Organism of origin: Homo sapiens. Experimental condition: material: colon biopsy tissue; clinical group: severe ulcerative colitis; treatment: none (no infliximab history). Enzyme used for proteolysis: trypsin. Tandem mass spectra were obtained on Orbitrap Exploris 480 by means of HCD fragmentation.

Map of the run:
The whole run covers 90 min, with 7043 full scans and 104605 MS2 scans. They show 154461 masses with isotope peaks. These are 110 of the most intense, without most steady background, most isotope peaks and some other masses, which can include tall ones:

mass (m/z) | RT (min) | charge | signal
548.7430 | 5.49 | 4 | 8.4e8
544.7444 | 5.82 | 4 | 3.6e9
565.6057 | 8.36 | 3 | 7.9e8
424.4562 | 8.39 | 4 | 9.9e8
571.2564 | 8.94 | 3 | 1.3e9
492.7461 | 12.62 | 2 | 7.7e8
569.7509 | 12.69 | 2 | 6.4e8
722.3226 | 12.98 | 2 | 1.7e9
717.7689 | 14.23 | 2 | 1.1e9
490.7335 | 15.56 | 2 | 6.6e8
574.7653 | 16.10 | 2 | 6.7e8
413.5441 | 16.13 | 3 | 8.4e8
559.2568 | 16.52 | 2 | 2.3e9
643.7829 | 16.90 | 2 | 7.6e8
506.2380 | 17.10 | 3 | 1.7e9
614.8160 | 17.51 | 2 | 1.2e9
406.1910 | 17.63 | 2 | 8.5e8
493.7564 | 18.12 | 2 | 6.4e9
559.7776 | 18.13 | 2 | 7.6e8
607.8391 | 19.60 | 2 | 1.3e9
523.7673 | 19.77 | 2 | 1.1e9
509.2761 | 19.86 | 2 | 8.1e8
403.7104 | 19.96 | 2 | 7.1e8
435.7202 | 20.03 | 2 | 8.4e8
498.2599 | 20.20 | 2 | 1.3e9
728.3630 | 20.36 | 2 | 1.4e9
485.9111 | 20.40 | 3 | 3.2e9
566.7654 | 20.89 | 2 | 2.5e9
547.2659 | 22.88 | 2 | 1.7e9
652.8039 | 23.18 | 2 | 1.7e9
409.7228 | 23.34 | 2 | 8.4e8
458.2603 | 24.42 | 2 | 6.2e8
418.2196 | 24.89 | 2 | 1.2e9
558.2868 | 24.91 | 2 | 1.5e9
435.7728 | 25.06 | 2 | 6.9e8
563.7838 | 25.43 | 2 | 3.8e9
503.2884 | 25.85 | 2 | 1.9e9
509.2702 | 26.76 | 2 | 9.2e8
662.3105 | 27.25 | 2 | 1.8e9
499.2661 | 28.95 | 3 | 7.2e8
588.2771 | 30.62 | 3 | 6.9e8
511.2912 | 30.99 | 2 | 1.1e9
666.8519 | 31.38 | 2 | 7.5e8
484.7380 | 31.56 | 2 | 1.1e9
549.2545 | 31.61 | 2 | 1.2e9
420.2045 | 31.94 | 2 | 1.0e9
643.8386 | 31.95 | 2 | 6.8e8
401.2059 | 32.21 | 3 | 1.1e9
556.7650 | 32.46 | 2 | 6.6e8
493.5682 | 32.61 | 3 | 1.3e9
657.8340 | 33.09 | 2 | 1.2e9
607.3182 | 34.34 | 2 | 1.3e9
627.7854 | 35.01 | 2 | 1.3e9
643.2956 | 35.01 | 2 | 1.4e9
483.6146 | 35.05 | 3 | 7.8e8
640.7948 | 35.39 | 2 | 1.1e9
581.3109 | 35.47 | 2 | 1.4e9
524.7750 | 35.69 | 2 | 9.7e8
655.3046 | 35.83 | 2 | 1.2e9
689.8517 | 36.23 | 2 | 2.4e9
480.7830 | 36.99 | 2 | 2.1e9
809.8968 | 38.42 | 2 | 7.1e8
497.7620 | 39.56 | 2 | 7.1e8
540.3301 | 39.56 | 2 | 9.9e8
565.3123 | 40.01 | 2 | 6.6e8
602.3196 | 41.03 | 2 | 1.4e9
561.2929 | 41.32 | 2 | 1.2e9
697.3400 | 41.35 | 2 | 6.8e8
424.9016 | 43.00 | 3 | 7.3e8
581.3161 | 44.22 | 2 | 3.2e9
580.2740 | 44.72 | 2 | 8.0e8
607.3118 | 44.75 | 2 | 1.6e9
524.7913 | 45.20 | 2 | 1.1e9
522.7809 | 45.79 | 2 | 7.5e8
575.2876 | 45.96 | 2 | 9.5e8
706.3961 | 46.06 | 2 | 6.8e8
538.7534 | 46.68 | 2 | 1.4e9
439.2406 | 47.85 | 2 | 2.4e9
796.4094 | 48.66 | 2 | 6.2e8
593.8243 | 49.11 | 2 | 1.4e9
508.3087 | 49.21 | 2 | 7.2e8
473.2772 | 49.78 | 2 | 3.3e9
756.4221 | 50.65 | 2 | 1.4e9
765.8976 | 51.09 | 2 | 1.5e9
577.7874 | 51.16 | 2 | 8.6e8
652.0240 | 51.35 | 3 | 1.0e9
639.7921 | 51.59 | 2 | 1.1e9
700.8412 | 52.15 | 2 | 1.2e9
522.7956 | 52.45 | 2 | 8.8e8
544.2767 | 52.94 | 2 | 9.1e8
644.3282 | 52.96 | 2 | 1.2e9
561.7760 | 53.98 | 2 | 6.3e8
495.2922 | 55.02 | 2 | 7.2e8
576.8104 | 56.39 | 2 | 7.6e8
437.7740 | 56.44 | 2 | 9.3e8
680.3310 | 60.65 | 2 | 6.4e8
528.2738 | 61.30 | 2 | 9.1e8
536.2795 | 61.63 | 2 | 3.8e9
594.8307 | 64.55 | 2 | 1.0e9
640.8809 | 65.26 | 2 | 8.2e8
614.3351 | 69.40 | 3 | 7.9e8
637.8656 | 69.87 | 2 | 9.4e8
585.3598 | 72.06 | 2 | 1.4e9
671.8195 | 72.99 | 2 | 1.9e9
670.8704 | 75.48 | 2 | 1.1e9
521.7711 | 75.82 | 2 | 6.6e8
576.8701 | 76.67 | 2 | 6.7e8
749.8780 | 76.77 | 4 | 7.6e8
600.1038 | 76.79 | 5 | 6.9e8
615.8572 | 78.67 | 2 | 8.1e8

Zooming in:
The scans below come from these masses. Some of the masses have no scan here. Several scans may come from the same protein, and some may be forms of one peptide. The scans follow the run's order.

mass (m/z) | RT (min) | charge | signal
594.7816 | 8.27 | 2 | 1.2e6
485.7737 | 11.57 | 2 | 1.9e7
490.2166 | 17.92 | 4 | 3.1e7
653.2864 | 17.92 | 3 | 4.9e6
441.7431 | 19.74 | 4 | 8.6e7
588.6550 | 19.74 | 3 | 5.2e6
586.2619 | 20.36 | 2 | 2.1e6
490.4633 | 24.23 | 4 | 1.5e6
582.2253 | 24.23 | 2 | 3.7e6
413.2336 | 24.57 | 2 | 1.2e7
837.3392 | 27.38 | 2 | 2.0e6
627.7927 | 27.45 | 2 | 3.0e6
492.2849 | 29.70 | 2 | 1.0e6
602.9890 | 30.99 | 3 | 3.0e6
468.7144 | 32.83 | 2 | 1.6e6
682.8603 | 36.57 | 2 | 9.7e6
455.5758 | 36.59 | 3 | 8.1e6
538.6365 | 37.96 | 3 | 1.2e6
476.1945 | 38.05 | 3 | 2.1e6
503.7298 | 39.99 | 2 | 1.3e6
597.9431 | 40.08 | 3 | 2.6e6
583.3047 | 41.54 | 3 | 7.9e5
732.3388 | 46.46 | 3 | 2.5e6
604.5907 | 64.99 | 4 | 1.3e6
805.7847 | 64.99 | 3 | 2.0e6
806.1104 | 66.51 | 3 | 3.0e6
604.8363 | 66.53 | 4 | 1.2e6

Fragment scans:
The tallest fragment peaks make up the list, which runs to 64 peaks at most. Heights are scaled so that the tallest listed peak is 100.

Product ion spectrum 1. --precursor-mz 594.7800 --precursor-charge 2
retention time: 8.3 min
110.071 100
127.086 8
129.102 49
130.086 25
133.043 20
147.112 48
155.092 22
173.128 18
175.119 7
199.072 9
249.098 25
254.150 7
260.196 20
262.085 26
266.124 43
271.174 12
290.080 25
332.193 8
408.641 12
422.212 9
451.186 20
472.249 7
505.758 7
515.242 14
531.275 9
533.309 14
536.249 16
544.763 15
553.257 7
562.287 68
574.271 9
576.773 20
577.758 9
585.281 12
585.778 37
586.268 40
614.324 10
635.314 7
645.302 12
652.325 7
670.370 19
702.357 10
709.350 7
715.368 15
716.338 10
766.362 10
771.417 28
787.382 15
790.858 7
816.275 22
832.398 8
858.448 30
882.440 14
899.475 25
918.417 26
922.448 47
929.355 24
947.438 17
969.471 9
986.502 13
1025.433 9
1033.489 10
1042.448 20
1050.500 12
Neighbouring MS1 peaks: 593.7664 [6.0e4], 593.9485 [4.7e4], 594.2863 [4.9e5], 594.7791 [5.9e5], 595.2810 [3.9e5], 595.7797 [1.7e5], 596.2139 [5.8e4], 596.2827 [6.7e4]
Suggested sequence: C[+57.0215]EQTHC[+57.0215]IIK (confidence 99%)
Source protein: Mucin-2 (MUC2, Q02817)
Annotated peaks: [(110.07, "imm. H"), (129.10, "y1-18"), (147.11, "y1"), (586.27, "precursor-17^2"), (771.42, "y6"), (262.09, "a2"), (290.08, "b2"), (130.09, "y1-17"), (899.48, "y7"), (929.36, "b7"), (816.28, "b6"), (260.20, "y2"), (1042.45, "b8"), (133.04, "a1"), (670.37, "y5"), (533.31, "y4"), (882.44, "y7-17"), (408.64, "b6^2"), (505.76, "y8-18^2")]

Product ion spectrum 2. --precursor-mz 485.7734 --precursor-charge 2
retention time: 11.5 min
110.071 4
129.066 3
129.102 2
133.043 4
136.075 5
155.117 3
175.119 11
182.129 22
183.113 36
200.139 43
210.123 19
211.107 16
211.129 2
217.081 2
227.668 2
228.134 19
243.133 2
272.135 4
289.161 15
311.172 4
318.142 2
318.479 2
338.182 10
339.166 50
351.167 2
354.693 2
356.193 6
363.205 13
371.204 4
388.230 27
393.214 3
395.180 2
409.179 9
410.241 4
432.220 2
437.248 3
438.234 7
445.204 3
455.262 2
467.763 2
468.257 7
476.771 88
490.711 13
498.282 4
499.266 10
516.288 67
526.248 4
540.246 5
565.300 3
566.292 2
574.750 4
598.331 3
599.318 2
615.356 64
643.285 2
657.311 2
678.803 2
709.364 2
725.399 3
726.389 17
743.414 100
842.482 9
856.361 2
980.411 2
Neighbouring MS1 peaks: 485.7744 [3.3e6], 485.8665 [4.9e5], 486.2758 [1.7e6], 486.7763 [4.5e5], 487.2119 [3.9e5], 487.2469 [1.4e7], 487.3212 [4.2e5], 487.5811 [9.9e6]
Suggested sequence: QVQVQVNR (confidence 99%)
Source protein: Mucin-2 (MUC2, Q02817)
Annotated peaks: [(743.41, "y6"), (476.77, "precursor-18^2"), (516.29, "y4"), (615.36, "y5"), (339.17, "b3-17"), (200.14, "a2"), (388.23, "y3"), (228.13, "b2"), (210.12, "b2-18"), (726.39, "y6-17"), (211.11, "b2-17"), (289.16, "y2"), (175.12, "y1"), (499.27, "y4-17"), (338.18, "b3-18"), (842.48, "y7"), (438.23, "b4-17"), (356.19, "b3"), (272.14, "y2-17"), (371.20, "y3-17"), (598.33, "y5-17"), (437.25, "b4-18"), (455.26, "b4"), (566.29, "b5-17"), (211.13, "b2-18 isotope")]

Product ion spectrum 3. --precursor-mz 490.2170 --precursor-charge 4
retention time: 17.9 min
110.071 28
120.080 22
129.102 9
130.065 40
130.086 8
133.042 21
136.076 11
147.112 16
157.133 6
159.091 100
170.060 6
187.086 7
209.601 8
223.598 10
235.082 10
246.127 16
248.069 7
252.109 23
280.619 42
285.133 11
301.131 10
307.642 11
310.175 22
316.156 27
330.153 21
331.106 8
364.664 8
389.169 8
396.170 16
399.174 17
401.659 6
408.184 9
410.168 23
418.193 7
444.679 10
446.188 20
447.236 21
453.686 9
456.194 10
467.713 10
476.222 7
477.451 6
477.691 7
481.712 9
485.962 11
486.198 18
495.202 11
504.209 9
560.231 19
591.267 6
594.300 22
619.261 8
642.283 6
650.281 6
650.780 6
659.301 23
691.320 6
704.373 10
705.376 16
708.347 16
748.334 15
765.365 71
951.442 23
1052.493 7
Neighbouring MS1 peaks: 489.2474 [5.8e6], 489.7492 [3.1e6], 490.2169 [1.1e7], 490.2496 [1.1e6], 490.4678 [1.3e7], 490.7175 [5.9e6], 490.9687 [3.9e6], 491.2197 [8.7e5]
Suggested sequence: NHGHNVC[+57.0215]STWGNFHYK (confidence 99%)
Source protein: Mucin-2 (MUC2, Q02817)
Annotated peaks: [(159.09, "imm. W"), (765.37, "y6"), (280.62, "b5^2"), (110.07, "imm. H"), (410.17, "b7^2"), (951.44, "y7"), (659.30, "b6"), (252.11, "b2"), (594.30, "y4"), (310.18, "y2"), (120.08, "imm. F"), (133.04, "imm. C(cam)"), (447.24, "y3"), (330.15, "b6^2"), (446.19, "b4"), (560.23, "b5"), (399.17, "int. NFH"), (708.35, "y5"), (147.11, "y1"), (748.33, "y6-17"), (485.96, "precursor-17^4"), (136.08, "imm. Y"), (495.20, "b9-18^2"), (285.13, "int. FH"), (301.13, "int. HY"), (444.68, "b8-18^2"), (223.60, "b4^2"), (456.19, "int. GNFH"), (235.08, "b2-17"), (467.71, "y7-17^2"), (453.69, "b8^2"), (129.10, "y1-18"), (504.21, "b9^2"), (130.09, "y1-17"), (248.07, "int. C[+57.0215]S"), (476.22, "y7^2"), (1052.49, "y8"), (418.19, "a4"), (650.78, "y10^2 isotope"), (691.32, "y5-17"), (401.66, "b7-17^2"), (650.28, "y10^2")]

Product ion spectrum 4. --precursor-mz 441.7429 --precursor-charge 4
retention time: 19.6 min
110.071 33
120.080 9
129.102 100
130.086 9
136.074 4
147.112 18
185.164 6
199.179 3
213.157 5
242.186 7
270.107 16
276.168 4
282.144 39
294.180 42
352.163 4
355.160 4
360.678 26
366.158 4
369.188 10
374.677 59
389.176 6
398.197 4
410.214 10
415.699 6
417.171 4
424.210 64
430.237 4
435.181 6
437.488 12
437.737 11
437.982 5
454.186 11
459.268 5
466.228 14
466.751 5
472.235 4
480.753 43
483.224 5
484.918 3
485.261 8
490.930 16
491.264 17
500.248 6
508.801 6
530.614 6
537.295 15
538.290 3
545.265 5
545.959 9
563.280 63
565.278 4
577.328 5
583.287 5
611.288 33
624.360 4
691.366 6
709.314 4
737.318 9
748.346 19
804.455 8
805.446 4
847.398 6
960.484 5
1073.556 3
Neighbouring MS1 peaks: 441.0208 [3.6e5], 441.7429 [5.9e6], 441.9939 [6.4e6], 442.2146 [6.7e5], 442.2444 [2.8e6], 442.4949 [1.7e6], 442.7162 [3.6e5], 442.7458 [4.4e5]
Suggested sequence: RPDNQHVILKPGDFK (confidence 99%)
Source protein: Mucin-2 (MUC2, Q02817)
Annotated peaks: [(129.10, "y1-18"), (424.21, "b7^2"), (563.28, "y5"), (374.68, "b6^2"), (480.75, "b8^2"), (294.18, "y2"), (282.14, "y5^2"), (110.07, "imm. H"), (611.29, "b5"), (748.35, "b6"), (147.11, "y1"), (491.26, "b13^3 isotope"), (270.11, "int. PGD"), (490.93, "b13^3"), (537.30, "b9^2"), (466.23, "y4"), (437.49, "precursor-17^4"), (437.74, "precursor-17^4 isotope"), (369.19, "b3"), (120.08, "imm. F"), (130.09, "y1-17"), (804.46, "y7"), (242.19, "int. LK"), (185.16, "int. VI-28"), (415.70, "b7-17^2"), (213.16, "int. VI"), (545.27, "y5-18"), (352.16, "b3-17"), (472.24, "b8-17^2"), (276.17, "y2-18")]

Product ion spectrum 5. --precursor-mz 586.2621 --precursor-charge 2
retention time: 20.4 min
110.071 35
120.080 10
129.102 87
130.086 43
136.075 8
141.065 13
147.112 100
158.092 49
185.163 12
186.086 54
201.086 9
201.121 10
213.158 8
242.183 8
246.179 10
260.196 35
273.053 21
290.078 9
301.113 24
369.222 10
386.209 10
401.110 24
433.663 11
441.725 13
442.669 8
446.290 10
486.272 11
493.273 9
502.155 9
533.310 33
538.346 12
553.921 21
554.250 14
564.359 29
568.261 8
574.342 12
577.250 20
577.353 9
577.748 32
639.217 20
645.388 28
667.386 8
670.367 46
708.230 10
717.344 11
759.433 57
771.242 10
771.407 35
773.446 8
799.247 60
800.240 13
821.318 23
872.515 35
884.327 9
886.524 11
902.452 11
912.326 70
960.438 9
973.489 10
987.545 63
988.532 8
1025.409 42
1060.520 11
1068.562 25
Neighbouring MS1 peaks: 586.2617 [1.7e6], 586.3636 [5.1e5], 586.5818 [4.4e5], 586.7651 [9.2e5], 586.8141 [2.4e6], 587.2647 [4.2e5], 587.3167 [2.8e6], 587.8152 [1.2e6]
Relative to scan 1, this peptide measures about 17.04 Da lighter. The peaks in common include scan 1's y1, y2, y4, y5 and y6. Shifted by that mass: that scan's b6 to 799.25, b7 to 912.33, b8 to 1025.41.
Suggested sequence: C[+39.9949]EQTHC[+57.0215]IIK (confidence 75%)
Source protein: Mucin-2 (MUC2, Q02817), if the peptide is right
Annotated peaks: [(147.11, "y1"), (129.10, "y1-18"), (912.33, "b7"), (799.25, "b6"), (670.37, "y5"), (130.09, "y1-17"), (1025.41, "b8"), (260.20, "y2"), (771.41, "y6"), (110.07, "imm. H"), (533.31, "y4"), (577.75, "precursor-17^2"), (401.11, "b3"), (273.05, "b2"), (577.25, "precursor-18^2"), (639.22, "b5"), (441.73, "y7-17^2"), (386.21, "y6^2"), (502.16, "b4"), (242.18, "y2-18")]

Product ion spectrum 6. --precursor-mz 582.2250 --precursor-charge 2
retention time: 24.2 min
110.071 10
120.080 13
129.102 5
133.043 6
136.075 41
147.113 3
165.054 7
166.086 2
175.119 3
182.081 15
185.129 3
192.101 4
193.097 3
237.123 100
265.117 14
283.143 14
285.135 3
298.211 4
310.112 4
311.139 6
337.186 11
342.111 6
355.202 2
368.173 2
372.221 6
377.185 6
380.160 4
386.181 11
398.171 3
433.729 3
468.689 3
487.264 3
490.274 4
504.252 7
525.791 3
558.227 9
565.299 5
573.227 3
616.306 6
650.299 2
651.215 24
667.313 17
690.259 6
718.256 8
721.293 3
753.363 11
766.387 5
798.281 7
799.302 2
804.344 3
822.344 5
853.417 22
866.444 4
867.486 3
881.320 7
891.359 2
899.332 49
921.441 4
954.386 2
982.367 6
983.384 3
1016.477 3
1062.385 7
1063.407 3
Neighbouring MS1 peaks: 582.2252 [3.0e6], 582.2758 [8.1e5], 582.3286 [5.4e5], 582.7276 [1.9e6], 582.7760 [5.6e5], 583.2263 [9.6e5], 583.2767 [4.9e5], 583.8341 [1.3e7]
Suggested sequence: TYTFHGDC[+57.0215]Y (confidence 99%)
Source protein: Mucin-2 (MUC2, Q02817)
Annotated peaks: [(237.12, "a2"), (899.33, "y7"), (136.08, "imm. Y"), (651.22, "y5"), (182.08, "y1"), (265.12, "b2"), (120.08, "imm. F"), (386.18, "int. TFH"), (110.07, "imm. H"), (1062.39, "y8"), (798.28, "y6"), (881.32, "y7-18"), (982.37, "b8"), (342.11, "y2"), (133.04, "imm. C(cam)"), (822.34, "b7"), (310.11, "int. HGD"), (573.23, "precursor-18^2"), (285.14, "int. FH"), (650.30, "b5"), (368.17, "int. TFH-18")]

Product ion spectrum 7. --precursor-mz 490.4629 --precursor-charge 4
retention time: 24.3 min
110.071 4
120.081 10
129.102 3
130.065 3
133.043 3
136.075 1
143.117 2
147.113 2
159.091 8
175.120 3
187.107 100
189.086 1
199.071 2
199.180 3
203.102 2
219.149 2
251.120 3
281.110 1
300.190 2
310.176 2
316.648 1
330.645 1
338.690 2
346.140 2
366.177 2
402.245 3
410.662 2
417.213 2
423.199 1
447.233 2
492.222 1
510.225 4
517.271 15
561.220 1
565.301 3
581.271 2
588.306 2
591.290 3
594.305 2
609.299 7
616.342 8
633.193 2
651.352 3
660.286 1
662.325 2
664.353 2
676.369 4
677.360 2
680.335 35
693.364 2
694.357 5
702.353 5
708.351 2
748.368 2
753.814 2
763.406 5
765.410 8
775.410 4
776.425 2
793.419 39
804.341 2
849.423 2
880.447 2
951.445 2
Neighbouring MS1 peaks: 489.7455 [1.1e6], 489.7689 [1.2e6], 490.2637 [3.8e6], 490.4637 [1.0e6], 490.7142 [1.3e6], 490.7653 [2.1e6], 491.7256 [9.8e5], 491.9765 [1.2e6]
Suggested sequence: NHGHN[+0.9840]VC[+57.0215]STWGNFHYK (confidence 45%); alternatively N[+0.9840]HGHNVC[+57.0215]STWGNFHYK (confidence 45%)
Source protein: Mucin-2 (MUC2, Q02817)
Annotated peaks (best match): [(120.08, "imm. F"), (159.09, "imm. W"), (110.07, "imm. H"), (129.10, "y1-18"), (133.04, "imm. C(cam)"), (147.11, "y1"), (951.45, "y7"), (310.18, "y2"), (708.35, "y5"), (410.66, "b7^2"), (594.31, "y4"), (447.23, "y3"), (281.11, "b5^2"), (561.22, "b5"), (330.65, "b6^2"), (136.08, "imm. Y"), (660.29, "b6")]

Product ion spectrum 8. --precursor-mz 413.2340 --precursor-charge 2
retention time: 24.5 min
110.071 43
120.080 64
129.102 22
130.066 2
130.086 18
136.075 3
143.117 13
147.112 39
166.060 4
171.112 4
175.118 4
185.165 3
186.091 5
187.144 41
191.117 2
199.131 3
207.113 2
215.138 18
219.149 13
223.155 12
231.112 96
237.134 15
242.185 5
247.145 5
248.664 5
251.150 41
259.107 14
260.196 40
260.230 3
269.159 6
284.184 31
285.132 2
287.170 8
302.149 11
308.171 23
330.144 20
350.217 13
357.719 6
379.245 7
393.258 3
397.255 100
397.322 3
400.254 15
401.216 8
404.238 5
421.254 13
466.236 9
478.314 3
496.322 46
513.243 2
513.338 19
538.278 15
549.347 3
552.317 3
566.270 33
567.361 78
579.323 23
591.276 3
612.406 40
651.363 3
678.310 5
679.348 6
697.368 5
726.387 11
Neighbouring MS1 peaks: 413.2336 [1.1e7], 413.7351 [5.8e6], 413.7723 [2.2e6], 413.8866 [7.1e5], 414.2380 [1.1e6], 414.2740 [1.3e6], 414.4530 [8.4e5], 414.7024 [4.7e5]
Suggested sequence: [-18.0106]-EFAVHLK (confidence 90%)
Source protein: Mucin-2 (MUC2, Q02817)
Annotated peaks: [(397.26, "y3"), (231.11, "a2"), (567.36, "y5"), (120.08, "imm. F"), (496.32, "y4"), (110.07, "imm. H"), (251.15, "int. HL"), (260.20, "y2"), (147.11, "y1"), (566.27, "b5"), (284.18, "y5^2"), (308.17, "int. AVH"), (129.10, "y1-18"), (330.14, "b3"), (130.09, "y1-17"), (538.28, "a5"), (237.13, "int. VH"), (259.11, "b2"), (421.25, "int. AVHL"), (143.12, "int. AV-28"), (350.22, "int. VHL"), (223.16, "int. HL-28"), (302.15, "a3"), (379.25, "y3-18"), (357.72, "y6^2"), (679.35, "b6"), (248.66, "y4^2"), (242.19, "y2-18"), (171.11, "int. AV"), (478.31, "y4-18"), (651.36, "a6")]

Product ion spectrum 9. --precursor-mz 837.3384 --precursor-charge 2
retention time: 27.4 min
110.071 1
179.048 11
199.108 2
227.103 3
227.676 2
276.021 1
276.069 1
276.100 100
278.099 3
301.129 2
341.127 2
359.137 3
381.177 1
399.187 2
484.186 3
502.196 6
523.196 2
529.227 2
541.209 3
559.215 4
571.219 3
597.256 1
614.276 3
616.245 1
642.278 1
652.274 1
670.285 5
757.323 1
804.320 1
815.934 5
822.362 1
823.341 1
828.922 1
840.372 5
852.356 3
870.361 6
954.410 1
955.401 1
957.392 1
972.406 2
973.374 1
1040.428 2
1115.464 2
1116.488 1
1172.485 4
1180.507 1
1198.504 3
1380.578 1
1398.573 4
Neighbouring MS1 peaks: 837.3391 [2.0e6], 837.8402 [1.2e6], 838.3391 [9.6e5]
Suggested sequence: EAPTC[+57.0215]PDVSTNPEPC[+57.0215] (confidence 99%)
Source protein: Mucin-2 (MUC2, Q02817)
Annotated peaks: [(276.10, "y2"), (179.05, "y1"), (502.20, "y4"), (870.36, "b8"), (670.29, "int. PTC[+57.0215]PDV"), (1172.49, "b11"), (559.22, "b5"), (1398.57, "b13"), (852.36, "b8-18"), (227.10, "int. PE"), (541.21, "b5-18"), (571.22, "int. PTC[+57.0215]PD"), (359.14, "int. PTC[+57.0215]"), (614.28, "int. PDVSTN"), (484.19, "y4-18"), (199.11, "int. PT"), (1115.46, "y10"), (341.13, "int. PTC[+57.0215]-18"), (399.19, "b4"), (1040.43, "b10-18"), (1380.58, "b13-18"), (804.32, "y7"), (957.39, "b9"), (381.18, "b4-18"), (616.25, "y5")]

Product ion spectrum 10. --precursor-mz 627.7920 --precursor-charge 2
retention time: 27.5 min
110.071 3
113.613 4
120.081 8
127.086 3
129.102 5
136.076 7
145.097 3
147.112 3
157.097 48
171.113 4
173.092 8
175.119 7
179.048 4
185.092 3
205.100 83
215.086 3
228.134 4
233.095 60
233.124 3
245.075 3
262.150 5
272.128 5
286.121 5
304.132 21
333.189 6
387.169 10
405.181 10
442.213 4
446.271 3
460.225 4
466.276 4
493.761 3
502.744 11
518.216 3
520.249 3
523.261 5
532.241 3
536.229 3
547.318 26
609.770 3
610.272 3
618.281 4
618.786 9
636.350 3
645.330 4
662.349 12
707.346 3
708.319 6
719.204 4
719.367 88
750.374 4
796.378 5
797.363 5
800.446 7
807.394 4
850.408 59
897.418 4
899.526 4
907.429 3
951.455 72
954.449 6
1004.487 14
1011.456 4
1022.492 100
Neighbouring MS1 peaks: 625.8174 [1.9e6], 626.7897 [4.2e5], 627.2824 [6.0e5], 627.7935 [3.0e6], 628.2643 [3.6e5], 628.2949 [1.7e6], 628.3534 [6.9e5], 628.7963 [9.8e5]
Suggested sequence: TMATMGDTLASR (confidence 99%)
Source protein: Protein transport protein Sec16A (SEC16A, O15027)
Annotated peaks: [(1022.49, "y10"), (719.37, "y7"), (205.10, "a2"), (951.46, "y9"), (233.10, "b2"), (850.41, "y8"), (547.32, "y5"), (304.13, "b3"), (1004.49, "y10-18"), (662.35, "y6"), (502.74, "y10-18^2"), (387.17, "b4-18"), (405.18, "b4"), (618.79, "precursor-18^2"), (173.09, "int. AT"), (175.12, "y1"), (333.19, "y3"), (262.15, "y2"), (286.12, "b3-18"), (446.27, "y4"), (145.10, "int. AT-28"), (215.09, "b2-18")]

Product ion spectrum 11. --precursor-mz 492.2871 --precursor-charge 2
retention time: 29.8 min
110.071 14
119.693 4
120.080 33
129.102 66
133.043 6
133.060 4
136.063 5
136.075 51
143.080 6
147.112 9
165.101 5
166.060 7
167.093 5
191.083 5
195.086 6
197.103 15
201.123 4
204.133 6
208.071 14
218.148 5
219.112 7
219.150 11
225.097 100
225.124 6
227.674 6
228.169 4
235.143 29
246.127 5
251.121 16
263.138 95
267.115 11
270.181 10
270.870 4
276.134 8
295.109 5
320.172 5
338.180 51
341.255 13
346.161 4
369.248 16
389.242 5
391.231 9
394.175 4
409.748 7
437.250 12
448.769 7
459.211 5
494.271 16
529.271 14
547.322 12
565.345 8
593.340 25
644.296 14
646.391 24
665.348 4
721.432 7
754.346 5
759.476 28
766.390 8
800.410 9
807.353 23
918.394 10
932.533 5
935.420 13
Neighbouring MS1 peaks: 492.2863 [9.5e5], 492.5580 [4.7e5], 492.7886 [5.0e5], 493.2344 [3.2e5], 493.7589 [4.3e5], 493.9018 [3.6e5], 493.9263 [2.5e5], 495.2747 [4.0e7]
Suggested sequence: SHLVGVKPF (confidence 99%)
Source protein: Protein transport protein Sec16A (SEC16A, O15027)
Annotated peaks: [(225.10, "b2"), (263.14, "y2"), (338.18, "b3"), (120.08, "imm. F"), (759.48, "y7"), (593.34, "b6"), (646.39, "y6"), (494.27, "b5"), (369.25, "int. LVGV"), (197.10, "a2"), (110.07, "imm. H"), (547.32, "y5"), (437.25, "b4"), (270.18, "int. LVG"), (391.23, "y3"), (565.35, "a6"), (721.43, "b7"), (409.75, "b8^2"), (448.77, "y8^2"), (320.17, "b3-18"), (228.17, "int. VK")]

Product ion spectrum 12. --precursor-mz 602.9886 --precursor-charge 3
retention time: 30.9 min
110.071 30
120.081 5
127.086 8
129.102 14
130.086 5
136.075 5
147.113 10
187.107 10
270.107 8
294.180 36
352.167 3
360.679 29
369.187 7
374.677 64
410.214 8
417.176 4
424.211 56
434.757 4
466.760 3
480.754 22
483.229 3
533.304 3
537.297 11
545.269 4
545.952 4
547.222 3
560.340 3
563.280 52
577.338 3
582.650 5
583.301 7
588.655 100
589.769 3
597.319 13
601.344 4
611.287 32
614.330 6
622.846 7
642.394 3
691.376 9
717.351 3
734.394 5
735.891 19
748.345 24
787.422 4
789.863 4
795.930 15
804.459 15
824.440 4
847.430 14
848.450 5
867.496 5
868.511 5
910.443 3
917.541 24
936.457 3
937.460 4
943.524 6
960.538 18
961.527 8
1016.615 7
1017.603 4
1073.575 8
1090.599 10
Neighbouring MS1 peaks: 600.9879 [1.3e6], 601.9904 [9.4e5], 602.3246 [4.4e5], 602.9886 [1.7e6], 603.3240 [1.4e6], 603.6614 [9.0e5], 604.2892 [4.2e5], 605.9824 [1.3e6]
Compared with scan 4, this peptide measures about 43.00 Da heavier. Shared peaks include that scan's b6, b6^2, b7^2, b8^2, b9^2, y1, y2 and y5.
Suggested sequence: RPDNQHVILK[+43.0058]PGDFK (confidence 90%)
Source protein: Mucin-2 (MUC2, Q02817)
Annotated peaks: [(374.68, "b6^2"), (424.21, "b7^2"), (563.28, "y5"), (294.18, "y2"), (611.29, "b5"), (110.07, "imm. H"), (748.35, "b6"), (480.75, "b8^2"), (960.54, "y8"), (129.10, "y1-18"), (597.32, "precursor-17^3"), (537.30, "b9^2"), (147.11, "y1"), (270.11, "int. PGD"), (1073.58, "b9"), (622.85, "b10^2"), (369.19, "b3"), (614.33, "b10-17^2"), (943.52, "y8-17"), (130.09, "y1-17"), (120.08, "imm. F"), (417.18, "int. PGDF"), (545.27, "y5-18"), (483.23, "b4"), (717.35, "y6-17")]

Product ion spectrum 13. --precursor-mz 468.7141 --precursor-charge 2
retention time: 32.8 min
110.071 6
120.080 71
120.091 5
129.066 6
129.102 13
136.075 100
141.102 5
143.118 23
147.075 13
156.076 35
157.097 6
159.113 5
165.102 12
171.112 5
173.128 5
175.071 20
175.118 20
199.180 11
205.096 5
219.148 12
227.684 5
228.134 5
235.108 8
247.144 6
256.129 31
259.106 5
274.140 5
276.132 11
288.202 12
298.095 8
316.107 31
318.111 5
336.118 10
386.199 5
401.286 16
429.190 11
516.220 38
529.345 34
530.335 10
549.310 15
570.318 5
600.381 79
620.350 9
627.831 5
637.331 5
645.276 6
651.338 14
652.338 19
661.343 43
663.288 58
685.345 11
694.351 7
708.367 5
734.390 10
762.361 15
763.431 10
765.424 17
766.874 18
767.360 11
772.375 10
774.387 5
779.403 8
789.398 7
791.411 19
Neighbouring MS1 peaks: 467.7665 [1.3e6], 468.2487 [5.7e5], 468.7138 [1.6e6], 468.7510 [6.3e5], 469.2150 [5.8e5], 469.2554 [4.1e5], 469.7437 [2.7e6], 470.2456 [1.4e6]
Suggested sequence: SSVFSIC[+57.0215]H (confidence 99%)
Source protein: Mucin-2 (MUC2, Q02817)
Annotated peaks: [(120.08, "imm. F"), (663.29, "y5"), (516.22, "y4"), (156.08, "y1"), (256.13, "b3-18"), (316.11, "y2"), (175.07, "b2"), (762.36, "y6"), (147.08, "a2"), (429.19, "y3"), (298.10, "y2-18"), (110.07, "imm. H"), (645.28, "y5-18"), (274.14, "b3")]

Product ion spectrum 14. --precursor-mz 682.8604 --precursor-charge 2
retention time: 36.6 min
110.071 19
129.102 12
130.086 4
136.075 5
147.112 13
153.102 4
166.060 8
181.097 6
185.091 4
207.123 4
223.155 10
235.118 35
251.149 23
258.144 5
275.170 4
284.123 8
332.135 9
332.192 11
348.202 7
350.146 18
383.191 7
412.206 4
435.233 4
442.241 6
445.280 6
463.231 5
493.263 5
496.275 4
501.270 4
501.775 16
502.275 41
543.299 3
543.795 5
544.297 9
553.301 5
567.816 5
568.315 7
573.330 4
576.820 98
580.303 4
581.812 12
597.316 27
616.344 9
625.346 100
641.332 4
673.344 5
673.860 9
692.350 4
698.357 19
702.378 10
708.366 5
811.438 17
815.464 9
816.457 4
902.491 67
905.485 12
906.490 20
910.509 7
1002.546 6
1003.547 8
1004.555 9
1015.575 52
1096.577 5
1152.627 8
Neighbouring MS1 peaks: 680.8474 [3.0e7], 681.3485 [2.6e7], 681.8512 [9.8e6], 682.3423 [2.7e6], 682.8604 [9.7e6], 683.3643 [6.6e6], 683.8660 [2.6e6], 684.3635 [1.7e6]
Suggested sequence: DPHLSLEQLGQK (confidence 99%)
Source protein: Mucin-2 (MUC2, Q02817)
Annotated peaks: [(625.35, "y11^2"), (576.82, "y10^2"), (902.49, "y8"), (1015.58, "y9"), (235.12, "int. PH"), (251.15, "int. HL"), (110.07, "imm. H"), (350.15, "b3"), (147.11, "y1"), (129.10, "y1-18"), (332.19, "y3"), (223.16, "int. HL-28"), (702.38, "y6"), (673.86, "precursor-18^2"), (332.14, "b3-18"), (616.34, "y11-18^2"), (815.46, "y7"), (1152.63, "y10"), (568.32, "y10-17^2"), (348.20, "int. PHL"), (445.28, "y4"), (567.82, "y10-18^2"), (258.14, "y2-17"), (463.23, "b4"), (435.23, "a4"), (573.33, "y5"), (130.09, "y1-17"), (275.17, "y2"), (207.12, "int. PH-28"), (185.09, "a2")]

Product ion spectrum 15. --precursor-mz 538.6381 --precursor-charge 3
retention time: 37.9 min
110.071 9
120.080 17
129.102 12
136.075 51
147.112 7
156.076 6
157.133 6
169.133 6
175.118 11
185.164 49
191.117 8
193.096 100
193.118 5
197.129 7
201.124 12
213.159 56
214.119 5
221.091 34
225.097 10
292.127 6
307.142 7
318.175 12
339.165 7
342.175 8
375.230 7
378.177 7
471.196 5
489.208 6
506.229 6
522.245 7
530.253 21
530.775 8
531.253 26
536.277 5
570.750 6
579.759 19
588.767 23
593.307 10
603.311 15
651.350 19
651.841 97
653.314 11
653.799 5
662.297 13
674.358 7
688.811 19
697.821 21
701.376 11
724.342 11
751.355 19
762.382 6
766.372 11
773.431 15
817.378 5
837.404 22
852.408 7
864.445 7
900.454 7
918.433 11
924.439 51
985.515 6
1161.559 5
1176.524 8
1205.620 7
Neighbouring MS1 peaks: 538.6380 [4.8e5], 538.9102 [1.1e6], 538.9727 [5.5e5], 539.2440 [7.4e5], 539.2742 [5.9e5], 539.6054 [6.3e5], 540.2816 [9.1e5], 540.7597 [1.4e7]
Suggested sequence: VLVPPAHGTLVPDGNK (confidence 90%)
Source protein: Protein transport protein Sec16A (SEC16A, O15027)
Annotated peaks: [(651.84, "y13^2"), (213.16, "b2"), (185.16, "a2"), (530.25, "y5"), (603.31, "y12^2"), (129.10, "y1-18"), (318.18, "y3"), (701.38, "y14^2"), (110.07, "imm. H"), (1205.62, "y12"), (147.11, "y1")]

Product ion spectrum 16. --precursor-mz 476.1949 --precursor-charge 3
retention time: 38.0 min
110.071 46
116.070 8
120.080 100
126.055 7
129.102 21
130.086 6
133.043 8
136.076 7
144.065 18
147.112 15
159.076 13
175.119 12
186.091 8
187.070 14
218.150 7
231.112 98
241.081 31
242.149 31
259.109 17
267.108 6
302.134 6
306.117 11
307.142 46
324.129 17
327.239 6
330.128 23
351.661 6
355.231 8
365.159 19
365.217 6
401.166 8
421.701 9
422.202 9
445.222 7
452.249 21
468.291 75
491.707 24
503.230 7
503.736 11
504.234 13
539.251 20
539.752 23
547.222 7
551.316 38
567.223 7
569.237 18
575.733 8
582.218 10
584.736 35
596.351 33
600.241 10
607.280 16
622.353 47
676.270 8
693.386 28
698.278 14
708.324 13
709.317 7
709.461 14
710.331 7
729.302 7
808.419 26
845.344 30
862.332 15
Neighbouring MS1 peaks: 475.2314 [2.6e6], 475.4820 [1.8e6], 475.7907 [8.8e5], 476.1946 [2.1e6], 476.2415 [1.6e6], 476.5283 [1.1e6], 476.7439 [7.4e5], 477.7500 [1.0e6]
Suggested sequence: [-18.0106]-EFGEHFEFDC[+57.0215]K (confidence 65%)
Source protein: Mucin-2 (MUC2, Q02817), if the peptide is right
Annotated peaks: [(120.08, "imm. F"), (231.11, "a2"), (307.14, "y2"), (110.07, "imm. H"), (584.74, "y9^2"), (845.34, "y6"), (491.71, "y7^2"), (129.10, "y1-18"), (365.16, "b6^2"), (569.24, "y4"), (259.11, "b2"), (324.13, "int. GEH"), (147.11, "y1"), (698.28, "y5"), (306.12, "int. GEH-18"), (133.04, "imm. C(cam)"), (575.73, "y9-18^2"), (729.30, "b6"), (547.22, "y8-18^2"), (130.09, "y1-17")]

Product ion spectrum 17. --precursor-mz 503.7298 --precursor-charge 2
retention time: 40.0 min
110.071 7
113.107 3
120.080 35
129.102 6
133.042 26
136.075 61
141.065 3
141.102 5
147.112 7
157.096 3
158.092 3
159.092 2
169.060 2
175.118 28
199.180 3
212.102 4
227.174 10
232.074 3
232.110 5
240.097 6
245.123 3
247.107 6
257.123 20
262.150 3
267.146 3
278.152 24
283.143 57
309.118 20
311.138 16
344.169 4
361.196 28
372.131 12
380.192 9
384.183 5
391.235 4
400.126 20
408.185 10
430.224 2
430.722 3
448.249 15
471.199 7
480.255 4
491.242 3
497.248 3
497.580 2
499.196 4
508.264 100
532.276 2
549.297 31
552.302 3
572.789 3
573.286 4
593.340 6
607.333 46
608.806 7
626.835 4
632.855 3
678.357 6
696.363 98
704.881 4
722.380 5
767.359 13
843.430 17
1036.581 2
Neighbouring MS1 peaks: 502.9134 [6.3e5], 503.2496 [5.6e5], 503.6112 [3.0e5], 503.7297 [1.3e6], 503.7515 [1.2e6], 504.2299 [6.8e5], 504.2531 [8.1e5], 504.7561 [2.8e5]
Suggested sequence: [-18.0106]-EGAC[+57.0215]VFWR (confidence 75%)
Source protein: Mucin-2 (MUC2, Q02817), if the peptide is right
Annotated peaks: [(508.26, "y3"), (607.33, "y4"), (120.08, "imm. F"), (361.20, "y2"), (175.12, "y1"), (133.04, "imm. C(cam)"), (400.13, "b4"), (767.36, "y5"), (372.13, "a4"), (471.20, "a5"), (240.10, "b3"), (384.18, "y5^2"), (212.10, "a3"), (499.20, "b5"), (344.17, "y2-17"), (141.07, "a2"), (491.24, "y3-17"), (158.09, "y1-17"), (159.09, "imm. W"), (169.06, "b2")]

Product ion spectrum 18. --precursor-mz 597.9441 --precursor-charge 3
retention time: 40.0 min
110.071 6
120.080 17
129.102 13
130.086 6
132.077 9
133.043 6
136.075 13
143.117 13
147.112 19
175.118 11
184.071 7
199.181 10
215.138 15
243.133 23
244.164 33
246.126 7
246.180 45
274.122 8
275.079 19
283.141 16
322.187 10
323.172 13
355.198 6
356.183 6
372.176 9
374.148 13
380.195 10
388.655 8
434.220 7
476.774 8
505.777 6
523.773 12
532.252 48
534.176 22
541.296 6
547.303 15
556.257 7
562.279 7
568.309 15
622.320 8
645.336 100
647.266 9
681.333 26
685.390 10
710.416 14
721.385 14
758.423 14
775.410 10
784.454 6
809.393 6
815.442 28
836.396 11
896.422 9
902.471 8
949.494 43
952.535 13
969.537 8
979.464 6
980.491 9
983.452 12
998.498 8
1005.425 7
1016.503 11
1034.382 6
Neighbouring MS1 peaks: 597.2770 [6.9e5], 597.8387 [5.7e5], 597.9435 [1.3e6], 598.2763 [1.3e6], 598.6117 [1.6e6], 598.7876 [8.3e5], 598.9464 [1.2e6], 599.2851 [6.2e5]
Suggested sequence: NC[+57.0215]VC[+57.0215]LEGGSGIIC[+57.0215]QPK (confidence 99%)
Source protein: Mucin-2 (MUC2, Q02817)
Annotated peaks: [(645.34, "y5"), (532.25, "y4"), (244.16, "y2"), (815.44, "y7"), (534.18, "b4"), (147.11, "y1"), (275.08, "b2"), (758.42, "y6"), (129.10, "y1-18"), (323.17, "y5^2"), (374.15, "b3"), (647.27, "b5"), (998.50, "y10-18"), (902.47, "y8"), (130.09, "y1-17"), (355.20, "y3-17"), (133.04, "imm. C(cam)")]

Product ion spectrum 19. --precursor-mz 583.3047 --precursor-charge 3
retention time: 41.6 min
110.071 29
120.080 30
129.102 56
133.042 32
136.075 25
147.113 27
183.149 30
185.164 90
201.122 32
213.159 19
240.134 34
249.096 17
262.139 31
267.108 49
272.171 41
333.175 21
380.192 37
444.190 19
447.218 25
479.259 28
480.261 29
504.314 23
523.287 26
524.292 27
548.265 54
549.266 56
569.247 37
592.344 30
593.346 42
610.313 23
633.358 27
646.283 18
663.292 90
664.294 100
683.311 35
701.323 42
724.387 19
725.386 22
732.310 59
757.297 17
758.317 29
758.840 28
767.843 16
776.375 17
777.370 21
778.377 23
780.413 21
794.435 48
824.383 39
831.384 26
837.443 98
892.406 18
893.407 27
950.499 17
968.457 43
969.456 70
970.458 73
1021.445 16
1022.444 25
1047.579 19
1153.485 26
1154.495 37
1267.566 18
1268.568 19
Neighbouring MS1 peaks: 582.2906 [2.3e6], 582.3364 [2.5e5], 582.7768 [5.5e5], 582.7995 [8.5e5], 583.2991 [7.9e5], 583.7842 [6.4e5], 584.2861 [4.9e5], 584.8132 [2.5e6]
Suggested sequence: EKPSVC[+57.0215]PLGFEVK[+43.0058]SK (confidence 40%)
Source protein: Mucin-2 (MUC2, Q02817), if the peptide is right
Annotated peaks: [(837.44, "y7"), (129.10, "y1-18"), (549.27, "b10-18^2"), (701.32, "b6"), (683.31, "b6-18"), (240.13, "b2-18"), (133.04, "imm. C(cam)"), (120.08, "imm. F"), (147.11, "y1"), (633.36, "y5"), (524.29, "y9^2"), (523.29, "b5-18"), (504.31, "y4"), (780.41, "y6"), (444.19, "int. PSVC[+57.0215]"), (1047.58, "y9")]

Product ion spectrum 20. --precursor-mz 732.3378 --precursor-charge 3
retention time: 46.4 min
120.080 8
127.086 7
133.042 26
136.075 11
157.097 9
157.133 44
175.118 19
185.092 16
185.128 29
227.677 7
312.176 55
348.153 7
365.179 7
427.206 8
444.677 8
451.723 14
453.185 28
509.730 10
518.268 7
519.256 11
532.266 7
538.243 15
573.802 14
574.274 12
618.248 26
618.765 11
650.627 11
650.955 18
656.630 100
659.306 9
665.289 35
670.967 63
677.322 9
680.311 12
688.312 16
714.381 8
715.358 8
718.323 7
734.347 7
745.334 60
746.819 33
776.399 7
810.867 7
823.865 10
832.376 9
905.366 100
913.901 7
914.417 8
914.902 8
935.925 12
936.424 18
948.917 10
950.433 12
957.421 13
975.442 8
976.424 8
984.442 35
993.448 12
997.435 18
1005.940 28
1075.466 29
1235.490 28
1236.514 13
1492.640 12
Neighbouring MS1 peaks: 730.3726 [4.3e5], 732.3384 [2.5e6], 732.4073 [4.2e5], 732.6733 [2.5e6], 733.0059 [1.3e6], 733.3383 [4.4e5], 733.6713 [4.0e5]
Suggested sequence: LAPSYK[+43.0058]GTVC[+57.0215]GLC[+57.0215]GNFDHR (confidence 90%)
Source protein: Mucin-2 (MUC2, Q02817)
Annotated peaks: [(905.37, "y7"), (670.97, "y17^3"), (745.33, "y6"), (312.18, "y2"), (157.13, "a2"), (746.82, "y13^2"), (1075.47, "y9"), (185.13, "b2"), (1235.49, "y10"), (453.19, "y7^2"), (1005.94, "y17^2"), (618.25, "y10^2"), (133.04, "imm. C(cam)"), (175.12, "y1"), (997.44, "y17-17^2"), (185.09, "int. PS"), (688.31, "y5"), (538.24, "y9^2"), (957.42, "y16^2"), (1492.64, "y13"), (574.27, "y4"), (519.26, "int. PSYK[+43.0058]"), (136.08, "imm. Y"), (823.87, "y14-17^2"), (948.92, "y16-17^2"), (509.73, "y8^2"), (832.38, "y14^2"), (157.10, "int. PS-28"), (677.32, "int. PSYK[+43.0058]GT"), (444.68, "y7-17^2"), (120.08, "imm. F"), (427.21, "y3"), (532.27, "b5"), (718.32, "y12^2"), (913.90, "y15^2"), (348.15, "int. PSY")]

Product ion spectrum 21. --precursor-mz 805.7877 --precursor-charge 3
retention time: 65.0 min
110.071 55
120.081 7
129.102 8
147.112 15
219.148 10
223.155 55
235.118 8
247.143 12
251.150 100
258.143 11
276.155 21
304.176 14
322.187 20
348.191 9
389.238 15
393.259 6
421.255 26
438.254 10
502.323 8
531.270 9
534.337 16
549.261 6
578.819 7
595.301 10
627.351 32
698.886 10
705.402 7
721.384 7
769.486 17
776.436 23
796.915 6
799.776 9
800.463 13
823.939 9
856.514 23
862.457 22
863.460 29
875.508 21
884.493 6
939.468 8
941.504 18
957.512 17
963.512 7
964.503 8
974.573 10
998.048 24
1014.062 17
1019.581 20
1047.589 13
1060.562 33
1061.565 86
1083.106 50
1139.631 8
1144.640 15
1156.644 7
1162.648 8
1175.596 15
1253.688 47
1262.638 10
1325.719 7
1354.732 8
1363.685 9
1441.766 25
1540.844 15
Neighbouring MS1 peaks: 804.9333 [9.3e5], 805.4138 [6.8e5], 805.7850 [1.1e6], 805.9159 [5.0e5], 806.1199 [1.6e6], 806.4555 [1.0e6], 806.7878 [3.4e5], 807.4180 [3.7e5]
Suggested sequence: HLAVLNGAVVSTPHYSPGLLIEK (confidence 99%)
Source protein: Mucin-2 (MUC2, Q02817)
Annotated peaks: [(251.15, "b2"), (110.07, "imm. H"), (223.16, "a2"), (1083.11, "y21^2"), (1253.69, "y11"), (627.35, "y11^2"), (863.46, "b17-18^2"), (421.26, "b4"), (1441.77, "y13"), (998.05, "y19^2"), (776.44, "b8"), (856.51, "y8"), (276.16, "y2"), (875.51, "b9"), (322.19, "b3"), (1019.58, "y9"), (941.50, "y18^2"), (769.49, "y7"), (1014.06, "b20^2"), (957.51, "b19^2"), (534.34, "b5"), (147.11, "y1"), (1540.84, "y14"), (1144.64, "b12-18"), (389.24, "y3"), (304.18, "b3-18"), (1047.59, "y20^2"), (258.14, "y2-18"), (438.25, "b9^2"), (974.57, "b10"), (698.89, "b14^2"), (799.78, "precursor-18^3"), (823.94, "b16^2"), (1139.63, "y22^2"), (129.10, "y1-18"), (502.32, "y4"), (1354.73, "y12"), (235.12, "int. PH"), (1162.65, "b12"), (1156.64, "y10"), (578.82, "y10^2"), (721.38, "y13^2"), (705.40, "b7"), (884.49, "y17^2"), (393.26, "a4")]
Another precursor seems to contribute: VFTSNPTPAVLC[+57.0215]FR [z=2] - b2 247.14, b3 348.19, y4 595.30, y7 862.46, y8 963.51, y9 1060.56

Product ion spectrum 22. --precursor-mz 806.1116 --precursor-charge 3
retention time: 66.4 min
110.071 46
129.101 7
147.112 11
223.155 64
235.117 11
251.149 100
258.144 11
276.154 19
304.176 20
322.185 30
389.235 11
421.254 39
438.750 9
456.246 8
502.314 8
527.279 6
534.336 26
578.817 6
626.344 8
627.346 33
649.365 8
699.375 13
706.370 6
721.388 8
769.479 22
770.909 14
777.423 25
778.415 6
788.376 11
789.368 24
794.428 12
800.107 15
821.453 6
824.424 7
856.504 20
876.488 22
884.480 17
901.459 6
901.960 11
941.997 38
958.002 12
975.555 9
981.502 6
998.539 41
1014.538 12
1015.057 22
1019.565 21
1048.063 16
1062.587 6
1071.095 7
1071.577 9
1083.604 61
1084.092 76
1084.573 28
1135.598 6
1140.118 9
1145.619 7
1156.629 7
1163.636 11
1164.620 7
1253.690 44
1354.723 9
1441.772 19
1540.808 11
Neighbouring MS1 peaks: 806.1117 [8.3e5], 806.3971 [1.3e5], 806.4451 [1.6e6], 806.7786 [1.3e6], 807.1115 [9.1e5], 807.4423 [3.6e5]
Compared with scan 21, the neutral mass is about 0.97 Da heavier. Recurring here: scan 21's y10, y10^2, y11, y11^2, y12, y13, y13^2 and y17^2. Moved by the same mass, divided by the ion's charge: scan 21's b7 to 706.37, b8 to 777.42, b9 to 876.49, b9^2 to 438.75, b10 to 975.56.
Suggested sequence: HLAVLN[+0.9840]GAVVSTPHYSPGLLIEK (confidence 99%)
Source protein: Mucin-2 (MUC2, Q02817)
Annotated peaks: [(251.15, "b2"), (223.16, "a2"), (1083.60, "y21^2"), (110.07, "imm. H"), (1253.69, "y11"), (998.54, "y19^2"), (421.25, "b4"), (942.00, "y18^2"), (627.35, "y11^2"), (322.19, "b3"), (534.34, "b5"), (777.42, "b8"), (876.49, "b9"), (769.48, "y7"), (1019.57, "y9"), (856.50, "y8"), (304.18, "b3-18"), (276.15, "y2"), (1441.77, "y13"), (884.48, "y17^2"), (1048.06, "y20^2"), (800.11, "precursor-18^3"), (770.91, "y14^2"), (699.38, "b14^2"), (1014.54, "b20^2"), (958.00, "b19^2"), (1540.81, "y14"), (147.11, "y1"), (389.24, "y3"), (258.14, "y2-18"), (901.96, "b18^2 isotope"), (235.12, "int. PH"), (1163.64, "b12"), (438.75, "b9^2"), (975.56, "b10"), (1140.12, "y22^2"), (1354.72, "y12"), (649.37, "b6"), (502.31, "y4"), (721.39, "y13^2"), (1145.62, "b12-18"), (1156.63, "y10"), (824.42, "b16^2"), (129.10, "y1-18"), (1071.10, "b21^2"), (1062.59, "b11"), (578.82, "y10^2"), (706.37, "b7"), (901.46, "b18^2"), (1135.60, "b22^2")]

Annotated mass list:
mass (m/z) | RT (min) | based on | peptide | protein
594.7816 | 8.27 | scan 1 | C[+57.0215]EQTHC[+57.0215]IIK | MUC2
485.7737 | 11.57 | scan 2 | QVQVQVNR | MUC2
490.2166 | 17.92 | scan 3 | NHGHNVC[+57.0215]STWGNFHYK | MUC2
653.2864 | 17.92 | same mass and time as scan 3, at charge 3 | NHGHNVC[+57.0215]STWGNFHYK | MUC2
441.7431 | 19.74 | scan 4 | RPDNQHVILKPGDFK | MUC2
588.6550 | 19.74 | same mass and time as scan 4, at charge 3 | RPDNQHVILKPGDFK | MUC2
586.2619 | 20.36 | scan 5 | C[+39.9949]EQTHC[+57.0215]IIK (uncertain) | MUC2, if the peptide is right
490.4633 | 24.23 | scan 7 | NHGHN[+0.9840]VC[+57.0215]STWGNFHYK (site uncertain) | MUC2
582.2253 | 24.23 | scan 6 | TYTFHGDC[+57.0215]Y | MUC2
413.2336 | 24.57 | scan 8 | [-18.0106]-EFAVHLK | MUC2
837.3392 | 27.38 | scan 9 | EAPTC[+57.0215]PDVSTNPEPC[+57.0215] | MUC2
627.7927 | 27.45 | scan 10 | TMATMGDTLASR | SEC16A
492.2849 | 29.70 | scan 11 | SHLVGVKPF | SEC16A
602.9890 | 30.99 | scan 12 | RPDNQHVILK[+43.0058]PGDFK | MUC2
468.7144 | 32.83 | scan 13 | SSVFSIC[+57.0215]H | MUC2
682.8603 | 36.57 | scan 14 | DPHLSLEQLGQK | MUC2
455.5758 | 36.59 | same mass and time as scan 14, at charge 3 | DPHLSLEQLGQK | MUC2
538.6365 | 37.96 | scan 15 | VLVPPAHGTLVPDGNK | SEC16A
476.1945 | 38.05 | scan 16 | [-18.0106]-EFGEHFEFDC[+57.0215]K (uncertain) | MUC2, if the peptide is right
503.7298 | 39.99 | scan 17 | [-18.0106]-EGAC[+57.0215]VFWR (uncertain) | MUC2, if the peptide is right
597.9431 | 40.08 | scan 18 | NC[+57.0215]VC[+57.0215]LEGGSGIIC[+57.0215]QPK | MUC2
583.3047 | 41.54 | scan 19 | EKPSVC[+57.0215]PLGFEVK[+43.0058]SK (only a guess) | MUC2, if the peptide is right
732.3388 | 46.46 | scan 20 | LAPSYK[+43.0058]GTVC[+57.0215]GLC[+57.0215]GNFDHR | MUC2
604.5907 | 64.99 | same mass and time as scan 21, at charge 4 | HLAVLNGAVVSTPHYSPGLLIEK | MUC2
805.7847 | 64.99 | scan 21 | HLAVLNGAVVSTPHYSPGLLIEK | MUC2
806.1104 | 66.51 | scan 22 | HLAVLN[+0.9840]GAVVSTPHYSPGLLIEK | MUC2
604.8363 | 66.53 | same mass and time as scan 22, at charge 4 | HLAVLN[+0.9840]GAVVSTPHYSPGLLIEK | MUC2

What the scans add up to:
- Scans 1, 2, 3, 4, 6, 7, 8, 9, 12, 13, 14, 18, 20, 21 and 22: 12 peptides of Mucin-2 (MUC2, Q02817). These scans cover residues 31-46, 73-79, 108-130, 406-414, 980-998, 1023-1037, 1056-1063, 1343-1354, 4669-4676, 4947-4962 and 5100-5123 of its 5289 residues. Scans 5, 16, 17 and 19 may belong here too.
- Scans 10, 11 and 15: 3 peptides of Protein transport protein Sec16A (SEC16A, O15027). These scans cover residues 616-624, 965-980 and 1722-1733 of its 2357 residues.